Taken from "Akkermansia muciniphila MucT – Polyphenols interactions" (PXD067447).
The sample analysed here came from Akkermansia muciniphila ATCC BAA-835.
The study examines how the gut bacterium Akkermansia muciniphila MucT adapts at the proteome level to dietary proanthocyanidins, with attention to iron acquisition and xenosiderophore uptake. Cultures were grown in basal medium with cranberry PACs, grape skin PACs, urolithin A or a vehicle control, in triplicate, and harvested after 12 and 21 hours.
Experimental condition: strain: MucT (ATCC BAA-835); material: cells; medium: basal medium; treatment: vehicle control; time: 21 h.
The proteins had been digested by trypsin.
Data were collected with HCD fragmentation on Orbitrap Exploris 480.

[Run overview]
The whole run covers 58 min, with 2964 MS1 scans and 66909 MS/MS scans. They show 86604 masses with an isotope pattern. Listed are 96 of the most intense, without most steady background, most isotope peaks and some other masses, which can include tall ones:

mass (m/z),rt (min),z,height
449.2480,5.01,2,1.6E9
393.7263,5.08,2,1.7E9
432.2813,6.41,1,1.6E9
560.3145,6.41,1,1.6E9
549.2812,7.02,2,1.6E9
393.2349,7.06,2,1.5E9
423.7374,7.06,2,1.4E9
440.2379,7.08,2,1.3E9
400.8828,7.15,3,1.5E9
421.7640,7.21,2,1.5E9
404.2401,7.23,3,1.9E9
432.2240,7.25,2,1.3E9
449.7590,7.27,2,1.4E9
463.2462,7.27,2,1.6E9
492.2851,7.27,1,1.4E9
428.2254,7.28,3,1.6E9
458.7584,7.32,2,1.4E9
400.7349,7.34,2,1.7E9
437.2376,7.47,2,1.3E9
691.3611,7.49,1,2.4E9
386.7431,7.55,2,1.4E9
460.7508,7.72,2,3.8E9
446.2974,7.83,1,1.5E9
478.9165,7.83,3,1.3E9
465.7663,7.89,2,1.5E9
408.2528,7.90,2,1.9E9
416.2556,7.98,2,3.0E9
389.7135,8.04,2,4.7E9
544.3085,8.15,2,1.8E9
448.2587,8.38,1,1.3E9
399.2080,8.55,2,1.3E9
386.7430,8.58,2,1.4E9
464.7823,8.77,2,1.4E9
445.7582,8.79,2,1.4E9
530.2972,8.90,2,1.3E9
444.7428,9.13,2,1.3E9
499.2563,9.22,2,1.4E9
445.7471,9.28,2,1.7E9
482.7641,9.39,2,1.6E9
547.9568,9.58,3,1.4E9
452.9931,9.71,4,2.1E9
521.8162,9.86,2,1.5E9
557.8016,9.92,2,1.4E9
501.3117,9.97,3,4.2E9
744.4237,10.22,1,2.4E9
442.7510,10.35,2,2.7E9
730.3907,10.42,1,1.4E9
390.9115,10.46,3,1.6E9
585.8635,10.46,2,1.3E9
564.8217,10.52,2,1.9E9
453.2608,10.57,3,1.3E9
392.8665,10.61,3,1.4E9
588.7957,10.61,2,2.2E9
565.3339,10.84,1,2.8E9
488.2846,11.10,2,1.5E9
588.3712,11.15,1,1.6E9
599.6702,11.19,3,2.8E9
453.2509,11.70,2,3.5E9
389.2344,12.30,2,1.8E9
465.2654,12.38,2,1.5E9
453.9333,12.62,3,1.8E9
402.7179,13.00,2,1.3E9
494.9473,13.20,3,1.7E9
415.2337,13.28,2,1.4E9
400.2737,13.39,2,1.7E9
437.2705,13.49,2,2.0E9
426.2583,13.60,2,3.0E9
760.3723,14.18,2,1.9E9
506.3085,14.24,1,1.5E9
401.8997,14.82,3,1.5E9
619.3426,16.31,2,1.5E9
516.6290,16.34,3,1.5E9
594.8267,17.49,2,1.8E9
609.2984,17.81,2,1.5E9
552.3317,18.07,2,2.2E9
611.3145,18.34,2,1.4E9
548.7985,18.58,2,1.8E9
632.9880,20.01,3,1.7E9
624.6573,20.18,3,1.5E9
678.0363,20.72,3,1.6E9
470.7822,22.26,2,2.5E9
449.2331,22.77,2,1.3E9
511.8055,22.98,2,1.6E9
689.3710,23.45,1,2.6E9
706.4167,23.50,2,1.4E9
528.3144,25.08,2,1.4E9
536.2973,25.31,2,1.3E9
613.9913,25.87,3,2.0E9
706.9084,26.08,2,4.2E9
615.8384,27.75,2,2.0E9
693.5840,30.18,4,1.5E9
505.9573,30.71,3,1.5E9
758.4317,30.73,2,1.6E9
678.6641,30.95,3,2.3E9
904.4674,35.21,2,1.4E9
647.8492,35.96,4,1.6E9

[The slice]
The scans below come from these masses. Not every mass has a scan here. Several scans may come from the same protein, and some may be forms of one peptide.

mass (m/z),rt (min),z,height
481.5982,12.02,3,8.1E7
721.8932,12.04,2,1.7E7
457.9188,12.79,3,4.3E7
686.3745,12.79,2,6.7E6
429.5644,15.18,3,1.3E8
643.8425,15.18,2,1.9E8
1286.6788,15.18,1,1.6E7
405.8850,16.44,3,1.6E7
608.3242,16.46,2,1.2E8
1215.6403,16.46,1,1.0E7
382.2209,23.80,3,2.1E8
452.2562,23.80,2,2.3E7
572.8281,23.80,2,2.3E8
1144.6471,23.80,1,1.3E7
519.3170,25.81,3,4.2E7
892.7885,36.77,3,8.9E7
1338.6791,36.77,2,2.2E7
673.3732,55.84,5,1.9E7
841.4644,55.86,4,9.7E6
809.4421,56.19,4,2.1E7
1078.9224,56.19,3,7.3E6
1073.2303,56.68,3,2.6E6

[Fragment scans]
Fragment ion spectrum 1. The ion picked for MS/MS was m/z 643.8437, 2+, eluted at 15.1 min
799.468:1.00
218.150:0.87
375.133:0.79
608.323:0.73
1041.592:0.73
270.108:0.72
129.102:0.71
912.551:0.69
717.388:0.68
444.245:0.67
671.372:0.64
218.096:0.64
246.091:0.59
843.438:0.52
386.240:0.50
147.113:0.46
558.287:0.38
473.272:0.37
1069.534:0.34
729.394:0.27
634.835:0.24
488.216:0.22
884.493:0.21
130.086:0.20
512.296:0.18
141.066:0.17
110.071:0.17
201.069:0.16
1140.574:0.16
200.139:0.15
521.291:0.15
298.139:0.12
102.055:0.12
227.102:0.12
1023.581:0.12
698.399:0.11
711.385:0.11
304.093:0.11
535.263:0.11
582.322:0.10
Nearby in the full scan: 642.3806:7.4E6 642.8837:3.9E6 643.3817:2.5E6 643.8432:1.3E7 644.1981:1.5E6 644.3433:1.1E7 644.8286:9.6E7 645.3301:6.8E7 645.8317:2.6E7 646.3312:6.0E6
First choice: AC[+71.0371]EIKLNPEAK 90%
Source protein: Tetratricopeptide repeat protein (Amuc_1443, B2UKZ2)
Peak identities: immonium E at 102.055; y1-H2O at 129.102; y1-NH3 at 130.086; y1 at 147.113; y2-H2O at 200.139; a2 at 218.096; y2 at 218.150; int(PE) at 227.102; b2 at 246.091; int(PEA) at 298.139; int(C[+71.0371]E) at 304.093; b3 at 375.133; y4 at 444.245; b4 at 488.216; y9-H2O++ at 512.296; y5 at 558.287; y10++ at 608.323; precursor-H2O++ at 634.835; y6 at 671.372; b6-H2O at 711.385; b6 at 729.394; y7 at 799.468; b7 at 843.438; y8 at 912.551; y9-H2O at 1023.581; y9 at 1041.592; b9 at 1069.534; b10 at 1140.574

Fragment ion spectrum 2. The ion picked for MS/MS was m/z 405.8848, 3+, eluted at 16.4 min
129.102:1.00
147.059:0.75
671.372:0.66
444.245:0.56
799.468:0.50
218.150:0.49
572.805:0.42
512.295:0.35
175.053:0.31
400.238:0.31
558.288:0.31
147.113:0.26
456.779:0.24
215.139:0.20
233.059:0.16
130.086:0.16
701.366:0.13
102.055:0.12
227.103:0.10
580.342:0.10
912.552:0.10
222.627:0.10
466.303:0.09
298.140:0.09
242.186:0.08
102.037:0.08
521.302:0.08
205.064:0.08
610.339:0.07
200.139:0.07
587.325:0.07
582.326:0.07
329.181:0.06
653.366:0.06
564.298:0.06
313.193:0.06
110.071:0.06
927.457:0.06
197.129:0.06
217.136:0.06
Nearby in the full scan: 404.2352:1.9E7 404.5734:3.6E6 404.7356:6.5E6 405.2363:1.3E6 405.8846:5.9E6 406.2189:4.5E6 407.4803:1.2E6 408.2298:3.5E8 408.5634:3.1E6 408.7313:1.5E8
Compared with scan 1, this peptide measures about 71.04 Da lighter. Recurring here: that scan's y1, y2, y4, y5, y6, y7 and y8. Moved by the same mass, divided by the ion's charge: scan 1's b2 to 175.053, y10++ to 572.805.
First choice: ACEIKLNPEAK 99%
Source protein: Tetratricopeptide repeat protein (Amuc_1443, B2UKZ2)
Peak identities: immonium E at 102.055; y1-H2O at 129.102; y1-NH3 at 130.086; a2 at 147.059; y1 at 147.113; b2 at 175.053; y2-H2O at 200.139; int(CE-CO) at 205.064; y2 at 218.150; y4++ at 222.627; int(PE) at 227.103; int(CE) at 233.059; int(IK) at 242.186; int(PEA) at 298.140; y3-H2O at 329.181; y7++ at 400.238; y4 at 444.245; y8++ at 456.779; y9-H2O++ at 512.295; y9++ at 521.302; y5 at 558.288; y10-NH3++ at 564.298; y10++ at 572.805; y6-H2O at 653.366; y6 at 671.372; y7 at 799.468; y8 at 912.552

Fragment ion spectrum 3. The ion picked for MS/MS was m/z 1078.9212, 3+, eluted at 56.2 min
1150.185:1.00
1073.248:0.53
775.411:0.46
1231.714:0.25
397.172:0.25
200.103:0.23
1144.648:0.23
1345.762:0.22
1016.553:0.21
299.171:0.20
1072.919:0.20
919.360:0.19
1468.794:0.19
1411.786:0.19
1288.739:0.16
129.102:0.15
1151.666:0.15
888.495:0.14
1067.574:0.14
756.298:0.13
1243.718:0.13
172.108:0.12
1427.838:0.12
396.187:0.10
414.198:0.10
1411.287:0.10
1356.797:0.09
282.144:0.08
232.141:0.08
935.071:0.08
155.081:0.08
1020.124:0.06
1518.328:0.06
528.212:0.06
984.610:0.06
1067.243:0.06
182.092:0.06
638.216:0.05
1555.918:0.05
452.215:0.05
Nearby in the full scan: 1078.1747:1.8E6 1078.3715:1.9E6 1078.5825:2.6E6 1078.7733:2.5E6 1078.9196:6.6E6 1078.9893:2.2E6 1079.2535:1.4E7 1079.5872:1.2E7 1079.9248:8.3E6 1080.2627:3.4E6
First choice: QAVDMNNYPYAVSLLKALVKQLPGFLEGR 99%
Source protein: Tetratricopeptide repeat protein (Amuc_1443, B2UKZ2)
Peak identities: int(PG) at 155.081; a2 at 172.108; b2-H2O at 182.092; b2 at 200.103; y2 at 232.141; b3-NH3 at 282.144; b3 at 299.171; b4-H2O at 396.187; b4-NH3 at 397.172; b4 at 414.198; b5-NH3 at 528.212; b7-NH3 at 756.298; y7 at 775.411; y8 at 888.495; b8-NH3 at 919.360; y17++ at 935.071; y18++ at 984.610; y9 at 1016.553; y19++ at 1020.124; precursor-H2O+++ at 1072.919; precursor-NH3+++ at 1073.248; y10 at 1144.648; y21++ at 1150.185; y22++ at 1231.714; y11 at 1243.718; y23++ at 1288.739; y24++ at 1345.762; y12 at 1356.797; y25++ at 1411.287; y25++ 13C at 1411.786; y13 at 1427.838; y26++ at 1468.794; y27++ at 1518.328

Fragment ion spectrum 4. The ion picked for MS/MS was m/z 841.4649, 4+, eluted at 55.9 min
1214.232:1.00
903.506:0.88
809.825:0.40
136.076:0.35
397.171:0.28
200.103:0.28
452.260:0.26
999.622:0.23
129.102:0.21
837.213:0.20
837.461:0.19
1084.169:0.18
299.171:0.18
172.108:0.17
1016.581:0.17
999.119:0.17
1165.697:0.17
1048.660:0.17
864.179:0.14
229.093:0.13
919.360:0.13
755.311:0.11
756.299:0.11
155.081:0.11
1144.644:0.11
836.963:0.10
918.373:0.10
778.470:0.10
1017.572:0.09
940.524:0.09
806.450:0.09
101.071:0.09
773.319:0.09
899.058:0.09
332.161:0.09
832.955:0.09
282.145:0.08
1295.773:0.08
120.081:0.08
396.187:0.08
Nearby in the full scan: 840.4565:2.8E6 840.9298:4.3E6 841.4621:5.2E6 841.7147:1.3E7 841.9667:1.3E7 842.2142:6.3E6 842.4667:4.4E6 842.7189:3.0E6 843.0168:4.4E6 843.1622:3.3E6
Compared with scan 3, this peptide measures about 128.09 Da heavier. Shared peaks include that scan's b2 and b3. Moved by the same mass, divided by the ion's charge: scan 3's y7 to 903.506 (y8 here), y8 to 1016.581 (y9 here), y9 to 1144.644 (y10 here), y17++ to 999.119 (y18++ here), y18++ to 1048.660 (y19++ here).
First choice: QAVDMNNYPYAVSLLKALVKQLPGFLEGRK 90%
Source protein: Tetratricopeptide repeat protein (Amuc_1443, B2UKZ2)
Peak identities: a1 at 101.071; immonium F at 120.081; y1-H2O at 129.102; immonium Y at 136.076; int(PG) at 155.081; a2 at 172.108; b2 at 200.103; int(NN) at 229.093; b3-NH3 at 282.145; b3 at 299.171; int(PYA) at 332.161; b4-H2O at 396.187; b4-NH3 at 397.171; y8++ at 452.260; b7-H2O at 755.311; b7-NH3 at 756.299; b7 at 773.319; y14++ at 778.470; y7 at 806.450; y22+++ at 809.825; precursor-H2O++++ at 836.963; precursor-NH3++++ at 837.213; precursor-NH3++++ 13C at 837.461; y23+++ at 864.179; y16++ at 899.058; y8 at 903.506; b8-H2O at 918.373; b8-NH3 at 919.360; y18++ at 999.119; y18++ 13C at 999.622; y9 at 1016.581; y19++ at 1048.660; y20++ at 1084.169; y10 at 1144.644; y21++ at 1165.697; y22++ at 1214.232; y23++ at 1295.773

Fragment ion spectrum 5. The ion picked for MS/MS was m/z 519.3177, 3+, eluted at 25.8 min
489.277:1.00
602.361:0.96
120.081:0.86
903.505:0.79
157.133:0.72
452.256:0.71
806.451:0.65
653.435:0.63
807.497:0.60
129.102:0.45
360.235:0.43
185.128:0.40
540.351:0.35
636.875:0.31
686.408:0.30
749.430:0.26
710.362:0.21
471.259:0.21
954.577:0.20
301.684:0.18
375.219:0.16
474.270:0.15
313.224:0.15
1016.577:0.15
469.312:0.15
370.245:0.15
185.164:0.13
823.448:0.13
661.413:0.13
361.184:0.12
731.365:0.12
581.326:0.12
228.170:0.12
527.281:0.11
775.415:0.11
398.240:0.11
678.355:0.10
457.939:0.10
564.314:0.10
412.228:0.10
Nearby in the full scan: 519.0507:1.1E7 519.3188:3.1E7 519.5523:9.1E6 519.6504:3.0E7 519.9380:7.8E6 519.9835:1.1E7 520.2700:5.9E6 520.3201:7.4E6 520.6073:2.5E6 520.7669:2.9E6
Against scan 4, the neutral mass is about 1806.90 Da lighter. The peaks in common include scan 4's y7, y8 and y8++.
First choice: ALVKQLPGFLEGRK 99%
Source protein: Tetratricopeptide repeat protein (Amuc_1443, B2UKZ2)
Peak identities: immonium F at 120.081; y1-H2O at 129.102; a2 at 157.133; b2 at 185.128; int(VK) at 228.170; y5++ at 301.684; y3 at 360.235; int(KQL) at 370.245; y6++ at 375.219; y8++ at 452.256; y12+++ at 457.939; int(LVKQ) at 469.312; y4 at 489.277; b5 at 540.351; y10-NH3++ at 564.314; y5 at 602.361; y11++ at 636.875; b6 at 653.435; y12++ at 686.408; y6 at 749.430; y7 at 806.451; y8 at 903.505; b9 at 954.577

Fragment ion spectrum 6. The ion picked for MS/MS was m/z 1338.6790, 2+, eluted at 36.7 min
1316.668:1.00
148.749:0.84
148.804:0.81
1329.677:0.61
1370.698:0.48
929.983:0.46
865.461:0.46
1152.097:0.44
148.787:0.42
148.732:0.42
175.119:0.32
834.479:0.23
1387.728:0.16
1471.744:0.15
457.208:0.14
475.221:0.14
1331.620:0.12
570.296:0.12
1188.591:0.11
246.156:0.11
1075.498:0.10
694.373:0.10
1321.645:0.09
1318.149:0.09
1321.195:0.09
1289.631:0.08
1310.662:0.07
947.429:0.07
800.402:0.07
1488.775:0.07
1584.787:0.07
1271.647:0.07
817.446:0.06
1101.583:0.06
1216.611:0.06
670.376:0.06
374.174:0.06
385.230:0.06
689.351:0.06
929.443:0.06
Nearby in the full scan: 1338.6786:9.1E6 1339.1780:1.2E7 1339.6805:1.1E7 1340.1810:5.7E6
First choice: MIETITEEQLTPQQAEFWVRAR 99%
Source protein: Tetratricopeptide repeat protein (Amuc_1443, B2UKZ2)
Peak identities: y1 at 175.119; y2 at 246.156; b3 at 374.174; y3-NH3 at 385.230; b4-H2O at 457.208; b4 at 475.221; b5-H2O at 570.296; y5-NH3 at 670.376; b6 at 689.351; y11++ at 694.373; y6-NH3 at 817.446; y6 at 834.479; y14++ at 865.461; b8-H2O at 929.443; y15++ at 929.983; b8 at 947.429; b9 at 1075.498; y18++ at 1101.583; y19++ at 1152.097; b10 at 1188.591; y20++ at 1216.611; b11 at 1289.631; precursor-H2O++ at 1329.677; y11-NH3 at 1370.698; y11 at 1387.728; y12-NH3 at 1471.744; y12 at 1488.775

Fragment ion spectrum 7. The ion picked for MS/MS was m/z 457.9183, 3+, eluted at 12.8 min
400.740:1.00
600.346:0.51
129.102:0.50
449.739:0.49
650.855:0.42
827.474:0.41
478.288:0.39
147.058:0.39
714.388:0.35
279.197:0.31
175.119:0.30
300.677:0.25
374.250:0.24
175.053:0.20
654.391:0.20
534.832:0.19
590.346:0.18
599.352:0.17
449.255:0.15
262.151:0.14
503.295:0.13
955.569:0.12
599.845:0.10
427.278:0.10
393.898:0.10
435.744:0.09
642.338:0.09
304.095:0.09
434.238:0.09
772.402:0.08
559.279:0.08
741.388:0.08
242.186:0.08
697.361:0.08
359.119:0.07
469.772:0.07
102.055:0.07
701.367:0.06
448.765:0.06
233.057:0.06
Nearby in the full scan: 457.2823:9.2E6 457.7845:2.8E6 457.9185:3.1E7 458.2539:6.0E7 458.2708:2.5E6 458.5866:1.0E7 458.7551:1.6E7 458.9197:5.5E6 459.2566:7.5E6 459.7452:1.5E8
Relative to scan 2, this peptide measures about 156.10 Da heavier. Shared peaks include that scan's b2. Moved by the same mass, divided by the ion's charge: that scan's y2 to 374.250 (y3 here), y4 to 600.346 (y5 here), y4++ to 300.677 (y5++ here), y5 to 714.388 (y6 here), y6 to 827.474 (y7 here).
First choice: ACEIKLNPEAKR 99%
Source protein: Tetratricopeptide repeat protein (Amuc_1443, B2UKZ2)
Peak identities: immonium E at 102.055; a2 at 147.058; b2 at 175.053; y1 at 175.119; int(CE) at 233.057; int(IK) at 242.186; y5++ at 300.677; b3 at 304.095; y3 at 374.250; y11+++ at 434.238; y8-NH3++ at 469.772; y8++ at 478.288; y4 at 503.295; y9++ at 534.832; y10-H2O++ at 590.346; y10++ at 599.352; y5 at 600.346; y11-NH3++ at 642.338; y11++ at 650.855; y6-NH3 at 697.361; y6 at 714.388; b7 at 772.402; y7 at 827.474; y8 at 955.569

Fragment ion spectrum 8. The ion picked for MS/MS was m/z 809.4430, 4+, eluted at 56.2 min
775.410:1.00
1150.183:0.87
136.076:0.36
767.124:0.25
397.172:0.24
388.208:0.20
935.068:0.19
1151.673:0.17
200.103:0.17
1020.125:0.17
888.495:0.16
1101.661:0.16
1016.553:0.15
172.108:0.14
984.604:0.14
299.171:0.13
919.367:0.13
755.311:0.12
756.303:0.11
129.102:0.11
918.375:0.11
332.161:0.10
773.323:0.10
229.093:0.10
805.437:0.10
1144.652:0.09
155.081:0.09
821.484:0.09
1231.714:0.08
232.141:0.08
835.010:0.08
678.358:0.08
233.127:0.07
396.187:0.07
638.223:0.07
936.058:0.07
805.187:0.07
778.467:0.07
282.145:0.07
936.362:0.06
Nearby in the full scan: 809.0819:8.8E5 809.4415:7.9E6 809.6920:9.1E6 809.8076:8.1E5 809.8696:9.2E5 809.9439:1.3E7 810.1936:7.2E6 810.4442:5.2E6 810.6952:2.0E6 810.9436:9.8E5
Same neutral mass as scan 3, in a different charge state and at about the same time. Recurring here: that scan's y8, y9, y10, y17++, y18++, y19++, y21++ and y22++.
First choice: QAVDMNNYPYAVSLLKALVKQLPGFLEGR 99%
Source protein: Tetratricopeptide repeat protein (Amuc_1443, B2UKZ2)
Peak identities: immonium Y at 136.076; int(PG) at 155.081; a2 at 172.108; b2 at 200.103; int(NN) at 229.093; y2 at 232.141; b3-NH3 at 282.145; b3 at 299.171; int(PYA) at 332.161; y7++ at 388.208; b4-H2O at 396.187; b4-NH3 at 397.172; y6 at 678.358; b7-H2O at 755.311; b7-NH3 at 756.303; y21+++ at 767.124; b7 at 773.323; y7 at 775.410; y14++ at 778.467; precursor-NH3++++ at 805.187; precursor-NH3++++ 13C at 805.437; y22+++ at 821.484; y15++ at 835.010; y8 at 888.495; b8-H2O at 918.375; b8-NH3 at 919.367; y17++ at 935.068; y18++ at 984.604; y9 at 1016.553; y19++ at 1020.125; y20++ at 1101.661; y10 at 1144.652; y21++ at 1150.183; y22++ at 1231.714

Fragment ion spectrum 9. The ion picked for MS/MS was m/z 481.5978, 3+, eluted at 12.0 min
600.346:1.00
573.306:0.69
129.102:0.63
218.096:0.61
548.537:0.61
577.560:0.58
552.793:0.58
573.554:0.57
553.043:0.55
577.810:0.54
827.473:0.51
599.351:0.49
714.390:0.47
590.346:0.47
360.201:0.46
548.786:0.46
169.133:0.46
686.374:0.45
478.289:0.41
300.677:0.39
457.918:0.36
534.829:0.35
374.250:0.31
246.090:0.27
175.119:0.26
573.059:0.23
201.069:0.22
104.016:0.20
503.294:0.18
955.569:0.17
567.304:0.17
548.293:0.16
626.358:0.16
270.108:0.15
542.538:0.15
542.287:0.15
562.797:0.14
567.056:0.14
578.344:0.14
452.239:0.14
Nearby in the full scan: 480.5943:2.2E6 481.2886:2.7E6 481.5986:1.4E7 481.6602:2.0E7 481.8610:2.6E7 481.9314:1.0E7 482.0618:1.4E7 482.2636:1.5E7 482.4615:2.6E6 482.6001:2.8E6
Against scan 7, the neutral mass is about 71.04 Da heavier. Shared peaks include scan 7's y5, y5++, y6, y7, y8, y8++, y9++ and y10++. Moved by the same mass, divided by the ion's charge: scan 7's b2 to 246.090, y11++ to 686.374, y11+++ to 457.918.
First choice: AC[+71.0371]EIKLNPEAKR 90%
Source protein: Tetratricopeptide repeat protein (Amuc_1443, B2UKZ2)
Peak identities: y1 at 175.119; a2 at 218.096; b2 at 246.090; y5++ at 300.677; y3 at 374.250; y11+++ at 457.918; y8++ at 478.289; y4 at 503.294; y9++ at 534.829; y10-H2O++ at 590.346; y10++ at 599.351; y5 at 600.346; y11++ at 686.374; y6 at 714.390; y7 at 827.473; y8 at 955.569

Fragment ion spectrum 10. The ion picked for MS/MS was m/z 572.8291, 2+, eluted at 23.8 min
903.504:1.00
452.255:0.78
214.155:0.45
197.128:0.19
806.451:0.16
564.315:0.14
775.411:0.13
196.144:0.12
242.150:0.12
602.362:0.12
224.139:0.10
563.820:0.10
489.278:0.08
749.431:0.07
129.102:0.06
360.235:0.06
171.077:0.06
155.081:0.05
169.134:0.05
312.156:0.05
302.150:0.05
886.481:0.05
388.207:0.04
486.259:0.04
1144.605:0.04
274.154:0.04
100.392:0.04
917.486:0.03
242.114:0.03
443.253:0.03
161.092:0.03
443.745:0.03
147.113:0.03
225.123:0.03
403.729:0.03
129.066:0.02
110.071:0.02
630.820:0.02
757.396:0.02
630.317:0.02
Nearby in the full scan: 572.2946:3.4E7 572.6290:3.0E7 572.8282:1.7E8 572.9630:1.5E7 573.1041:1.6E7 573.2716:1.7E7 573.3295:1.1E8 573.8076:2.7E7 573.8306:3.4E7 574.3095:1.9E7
Relative to scan 5, this peptide measures about 411.29 Da lighter. Shared peaks include scan 5's y3, y4, y5, y6, y7, y8 and y8++. Shifted by that mass: that scan's b6 to 242.150 (b2 here).
First choice: QLPGFLEGRK 99%
Source protein: Tetratricopeptide repeat protein (Amuc_1443, B2UKZ2)
Peak identities: y1-H2O at 129.102; y1 at 147.113; int(PG) at 155.081; a2 at 214.155; b2-H2O at 224.139; b2-NH3 at 225.123; b2 at 242.150; int(PGF) at 302.150; y3 at 360.235; y7++ at 403.729; y8-H2O++ at 443.253; y8-NH3++ at 443.745; y8++ at 452.255; y4 at 489.278; precursor-H2O++ at 563.820; precursor-NH3++ at 564.315; y5 at 602.362; y6 at 749.431; y7 at 806.451; y8-NH3 at 886.481; y8 at 903.504

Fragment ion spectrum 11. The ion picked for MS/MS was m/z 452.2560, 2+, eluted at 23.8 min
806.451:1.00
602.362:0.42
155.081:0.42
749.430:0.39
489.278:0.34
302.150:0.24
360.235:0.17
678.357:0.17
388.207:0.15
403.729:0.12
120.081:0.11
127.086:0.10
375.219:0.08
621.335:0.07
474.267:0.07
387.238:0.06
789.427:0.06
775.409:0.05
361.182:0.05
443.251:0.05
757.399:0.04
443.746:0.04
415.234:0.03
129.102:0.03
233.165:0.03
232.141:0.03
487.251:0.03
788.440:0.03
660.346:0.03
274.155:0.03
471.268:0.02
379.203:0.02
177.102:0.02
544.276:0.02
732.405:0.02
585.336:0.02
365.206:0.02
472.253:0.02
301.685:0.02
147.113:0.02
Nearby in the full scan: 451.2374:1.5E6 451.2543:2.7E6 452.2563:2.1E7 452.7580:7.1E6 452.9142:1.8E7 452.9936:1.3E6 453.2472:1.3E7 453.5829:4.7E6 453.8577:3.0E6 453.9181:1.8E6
Against scan 10, the neutral mass is about 241.15 Da lighter. The two peak together, so the shorter may have broken off the longer in the ion source. Shared peaks include scan 10's y1, y3, y4, y5, y6, y7 and y7++.
First choice: PGFLEGRK 99%
Source protein: Tetratricopeptide repeat protein (Amuc_1443, B2UKZ2)
Peak identities: immonium F at 120.081; a2 at 127.086; y1-H2O at 129.102; y1 at 147.113; b2 at 155.081; a3 at 274.155; y5++ at 301.685; b3 at 302.150; y3 at 360.235; y6++ at 375.219; b7++ at 379.203; a4 at 387.238; y7++ at 403.729; b4 at 415.234; precursor-H2O++ at 443.251; precursor-NH3++ at 443.746; y4-H2O at 471.268; y4-NH3 at 472.253; y4 at 489.278; b5 at 544.276; y5-NH3 at 585.336; y5 at 602.362; y6-NH3 at 732.405; y6 at 749.430; b7 at 757.399; y7-H2O at 788.440; y7-NH3 at 789.427; y7 at 806.451

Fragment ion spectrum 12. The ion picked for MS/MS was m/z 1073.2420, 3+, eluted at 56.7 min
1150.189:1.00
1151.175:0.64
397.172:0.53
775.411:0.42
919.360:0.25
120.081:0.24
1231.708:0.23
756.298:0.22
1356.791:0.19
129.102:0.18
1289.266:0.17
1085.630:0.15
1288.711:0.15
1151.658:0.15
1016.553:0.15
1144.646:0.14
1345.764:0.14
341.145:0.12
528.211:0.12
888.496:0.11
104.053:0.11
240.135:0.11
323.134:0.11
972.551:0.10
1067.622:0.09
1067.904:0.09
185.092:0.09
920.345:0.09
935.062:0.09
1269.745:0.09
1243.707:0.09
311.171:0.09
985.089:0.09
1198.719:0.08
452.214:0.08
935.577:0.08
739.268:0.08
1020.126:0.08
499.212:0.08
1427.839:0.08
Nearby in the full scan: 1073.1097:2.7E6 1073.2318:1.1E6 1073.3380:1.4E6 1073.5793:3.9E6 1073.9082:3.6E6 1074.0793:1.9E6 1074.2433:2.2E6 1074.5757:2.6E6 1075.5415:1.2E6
Relative to scan 3, this peptide measures about 17.04 Da lighter. Shared peaks include that scan's y11, y12, y13, y17++, y19++, y21++, y22++ and y24++.
First choice: [-17.0265]-QAVDMNNYPYAVSLLKALVKQLPGFLEGR 99%
Source protein: Tetratricopeptide repeat protein (Amuc_1443, B2UKZ2)
Peak identities: immonium M at 104.053; immonium F at 120.081; y5++ at 311.171; b4 at 397.172; b5 at 528.211; b7-NH3 at 739.268; b7 at 756.298; y7 at 775.411; y8 at 888.496; b8 at 919.360; y17++ at 935.062; y9 at 1016.553; y19++ at 1020.126; y10 at 1144.646; y21++ at 1150.189; y22++ at 1231.708; y11 at 1243.707; y24++ at 1345.764; y12 at 1356.791; y13 at 1427.839

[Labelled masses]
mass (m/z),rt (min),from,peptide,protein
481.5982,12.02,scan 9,AC[+71.0371]EIKLNPEAKR,Tetratricopeptide repeat protein (B2UKZ2)
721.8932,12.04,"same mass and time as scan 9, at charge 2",AC[+71.0371]EIKLNPEAKR,Tetratricopeptide repeat protein (B2UKZ2)
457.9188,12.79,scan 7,ACEIKLNPEAKR,Tetratricopeptide repeat protein (B2UKZ2)
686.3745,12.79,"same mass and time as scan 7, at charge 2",ACEIKLNPEAKR,Tetratricopeptide repeat protein (B2UKZ2)
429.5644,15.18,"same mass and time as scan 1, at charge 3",AC[+71.0371]EIKLNPEAK,Tetratricopeptide repeat protein (B2UKZ2)
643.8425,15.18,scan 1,AC[+71.0371]EIKLNPEAK,Tetratricopeptide repeat protein (B2UKZ2)
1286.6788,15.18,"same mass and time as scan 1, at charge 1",AC[+71.0371]EIKLNPEAK,Tetratricopeptide repeat protein (B2UKZ2)
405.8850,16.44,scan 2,ACEIKLNPEAK,Tetratricopeptide repeat protein (B2UKZ2)
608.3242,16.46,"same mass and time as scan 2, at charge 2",ACEIKLNPEAK,Tetratricopeptide repeat protein (B2UKZ2)
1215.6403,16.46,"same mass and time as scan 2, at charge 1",ACEIKLNPEAK,Tetratricopeptide repeat protein (B2UKZ2)
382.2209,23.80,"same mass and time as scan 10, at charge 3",QLPGFLEGRK,Tetratricopeptide repeat protein (B2UKZ2)
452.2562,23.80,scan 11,PGFLEGRK,Tetratricopeptide repeat protein (B2UKZ2)
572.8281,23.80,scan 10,QLPGFLEGRK,Tetratricopeptide repeat protein (B2UKZ2)
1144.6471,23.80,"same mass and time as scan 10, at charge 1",QLPGFLEGRK,Tetratricopeptide repeat protein (B2UKZ2)
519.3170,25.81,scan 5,ALVKQLPGFLEGRK,Tetratricopeptide repeat protein (B2UKZ2)
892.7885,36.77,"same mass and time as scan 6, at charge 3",MIETITEEQLTPQQAEFWVRAR,Tetratricopeptide repeat protein (B2UKZ2)
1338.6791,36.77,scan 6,MIETITEEQLTPQQAEFWVRAR,Tetratricopeptide repeat protein (B2UKZ2)
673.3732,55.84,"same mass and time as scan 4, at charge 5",QAVDMNNYPYAVSLLKALVKQLPGFLEGRK,Tetratricopeptide repeat protein (B2UKZ2)
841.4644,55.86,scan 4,QAVDMNNYPYAVSLLKALVKQLPGFLEGRK,Tetratricopeptide repeat protein (B2UKZ2)
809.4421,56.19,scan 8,QAVDMNNYPYAVSLLKALVKQLPGFLEGR,Tetratricopeptide repeat protein (B2UKZ2)
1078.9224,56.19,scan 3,QAVDMNNYPYAVSLLKALVKQLPGFLEGR,Tetratricopeptide repeat protein (B2UKZ2)
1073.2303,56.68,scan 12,[-17.0265]-QAVDMNNYPYAVSLLKALVKQLPGFLEGR,Tetratricopeptide repeat protein (B2UKZ2)

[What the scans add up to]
- Scans 1, 2, 3, 4, 5, 6, 7, 8, 9, 10, 11 and 12: 8 peptides of Tetratricopeptide repeat protein (Amuc_1443, B2UKZ2). These scans cover residues 1-52 and 56-67 of its 460 residues.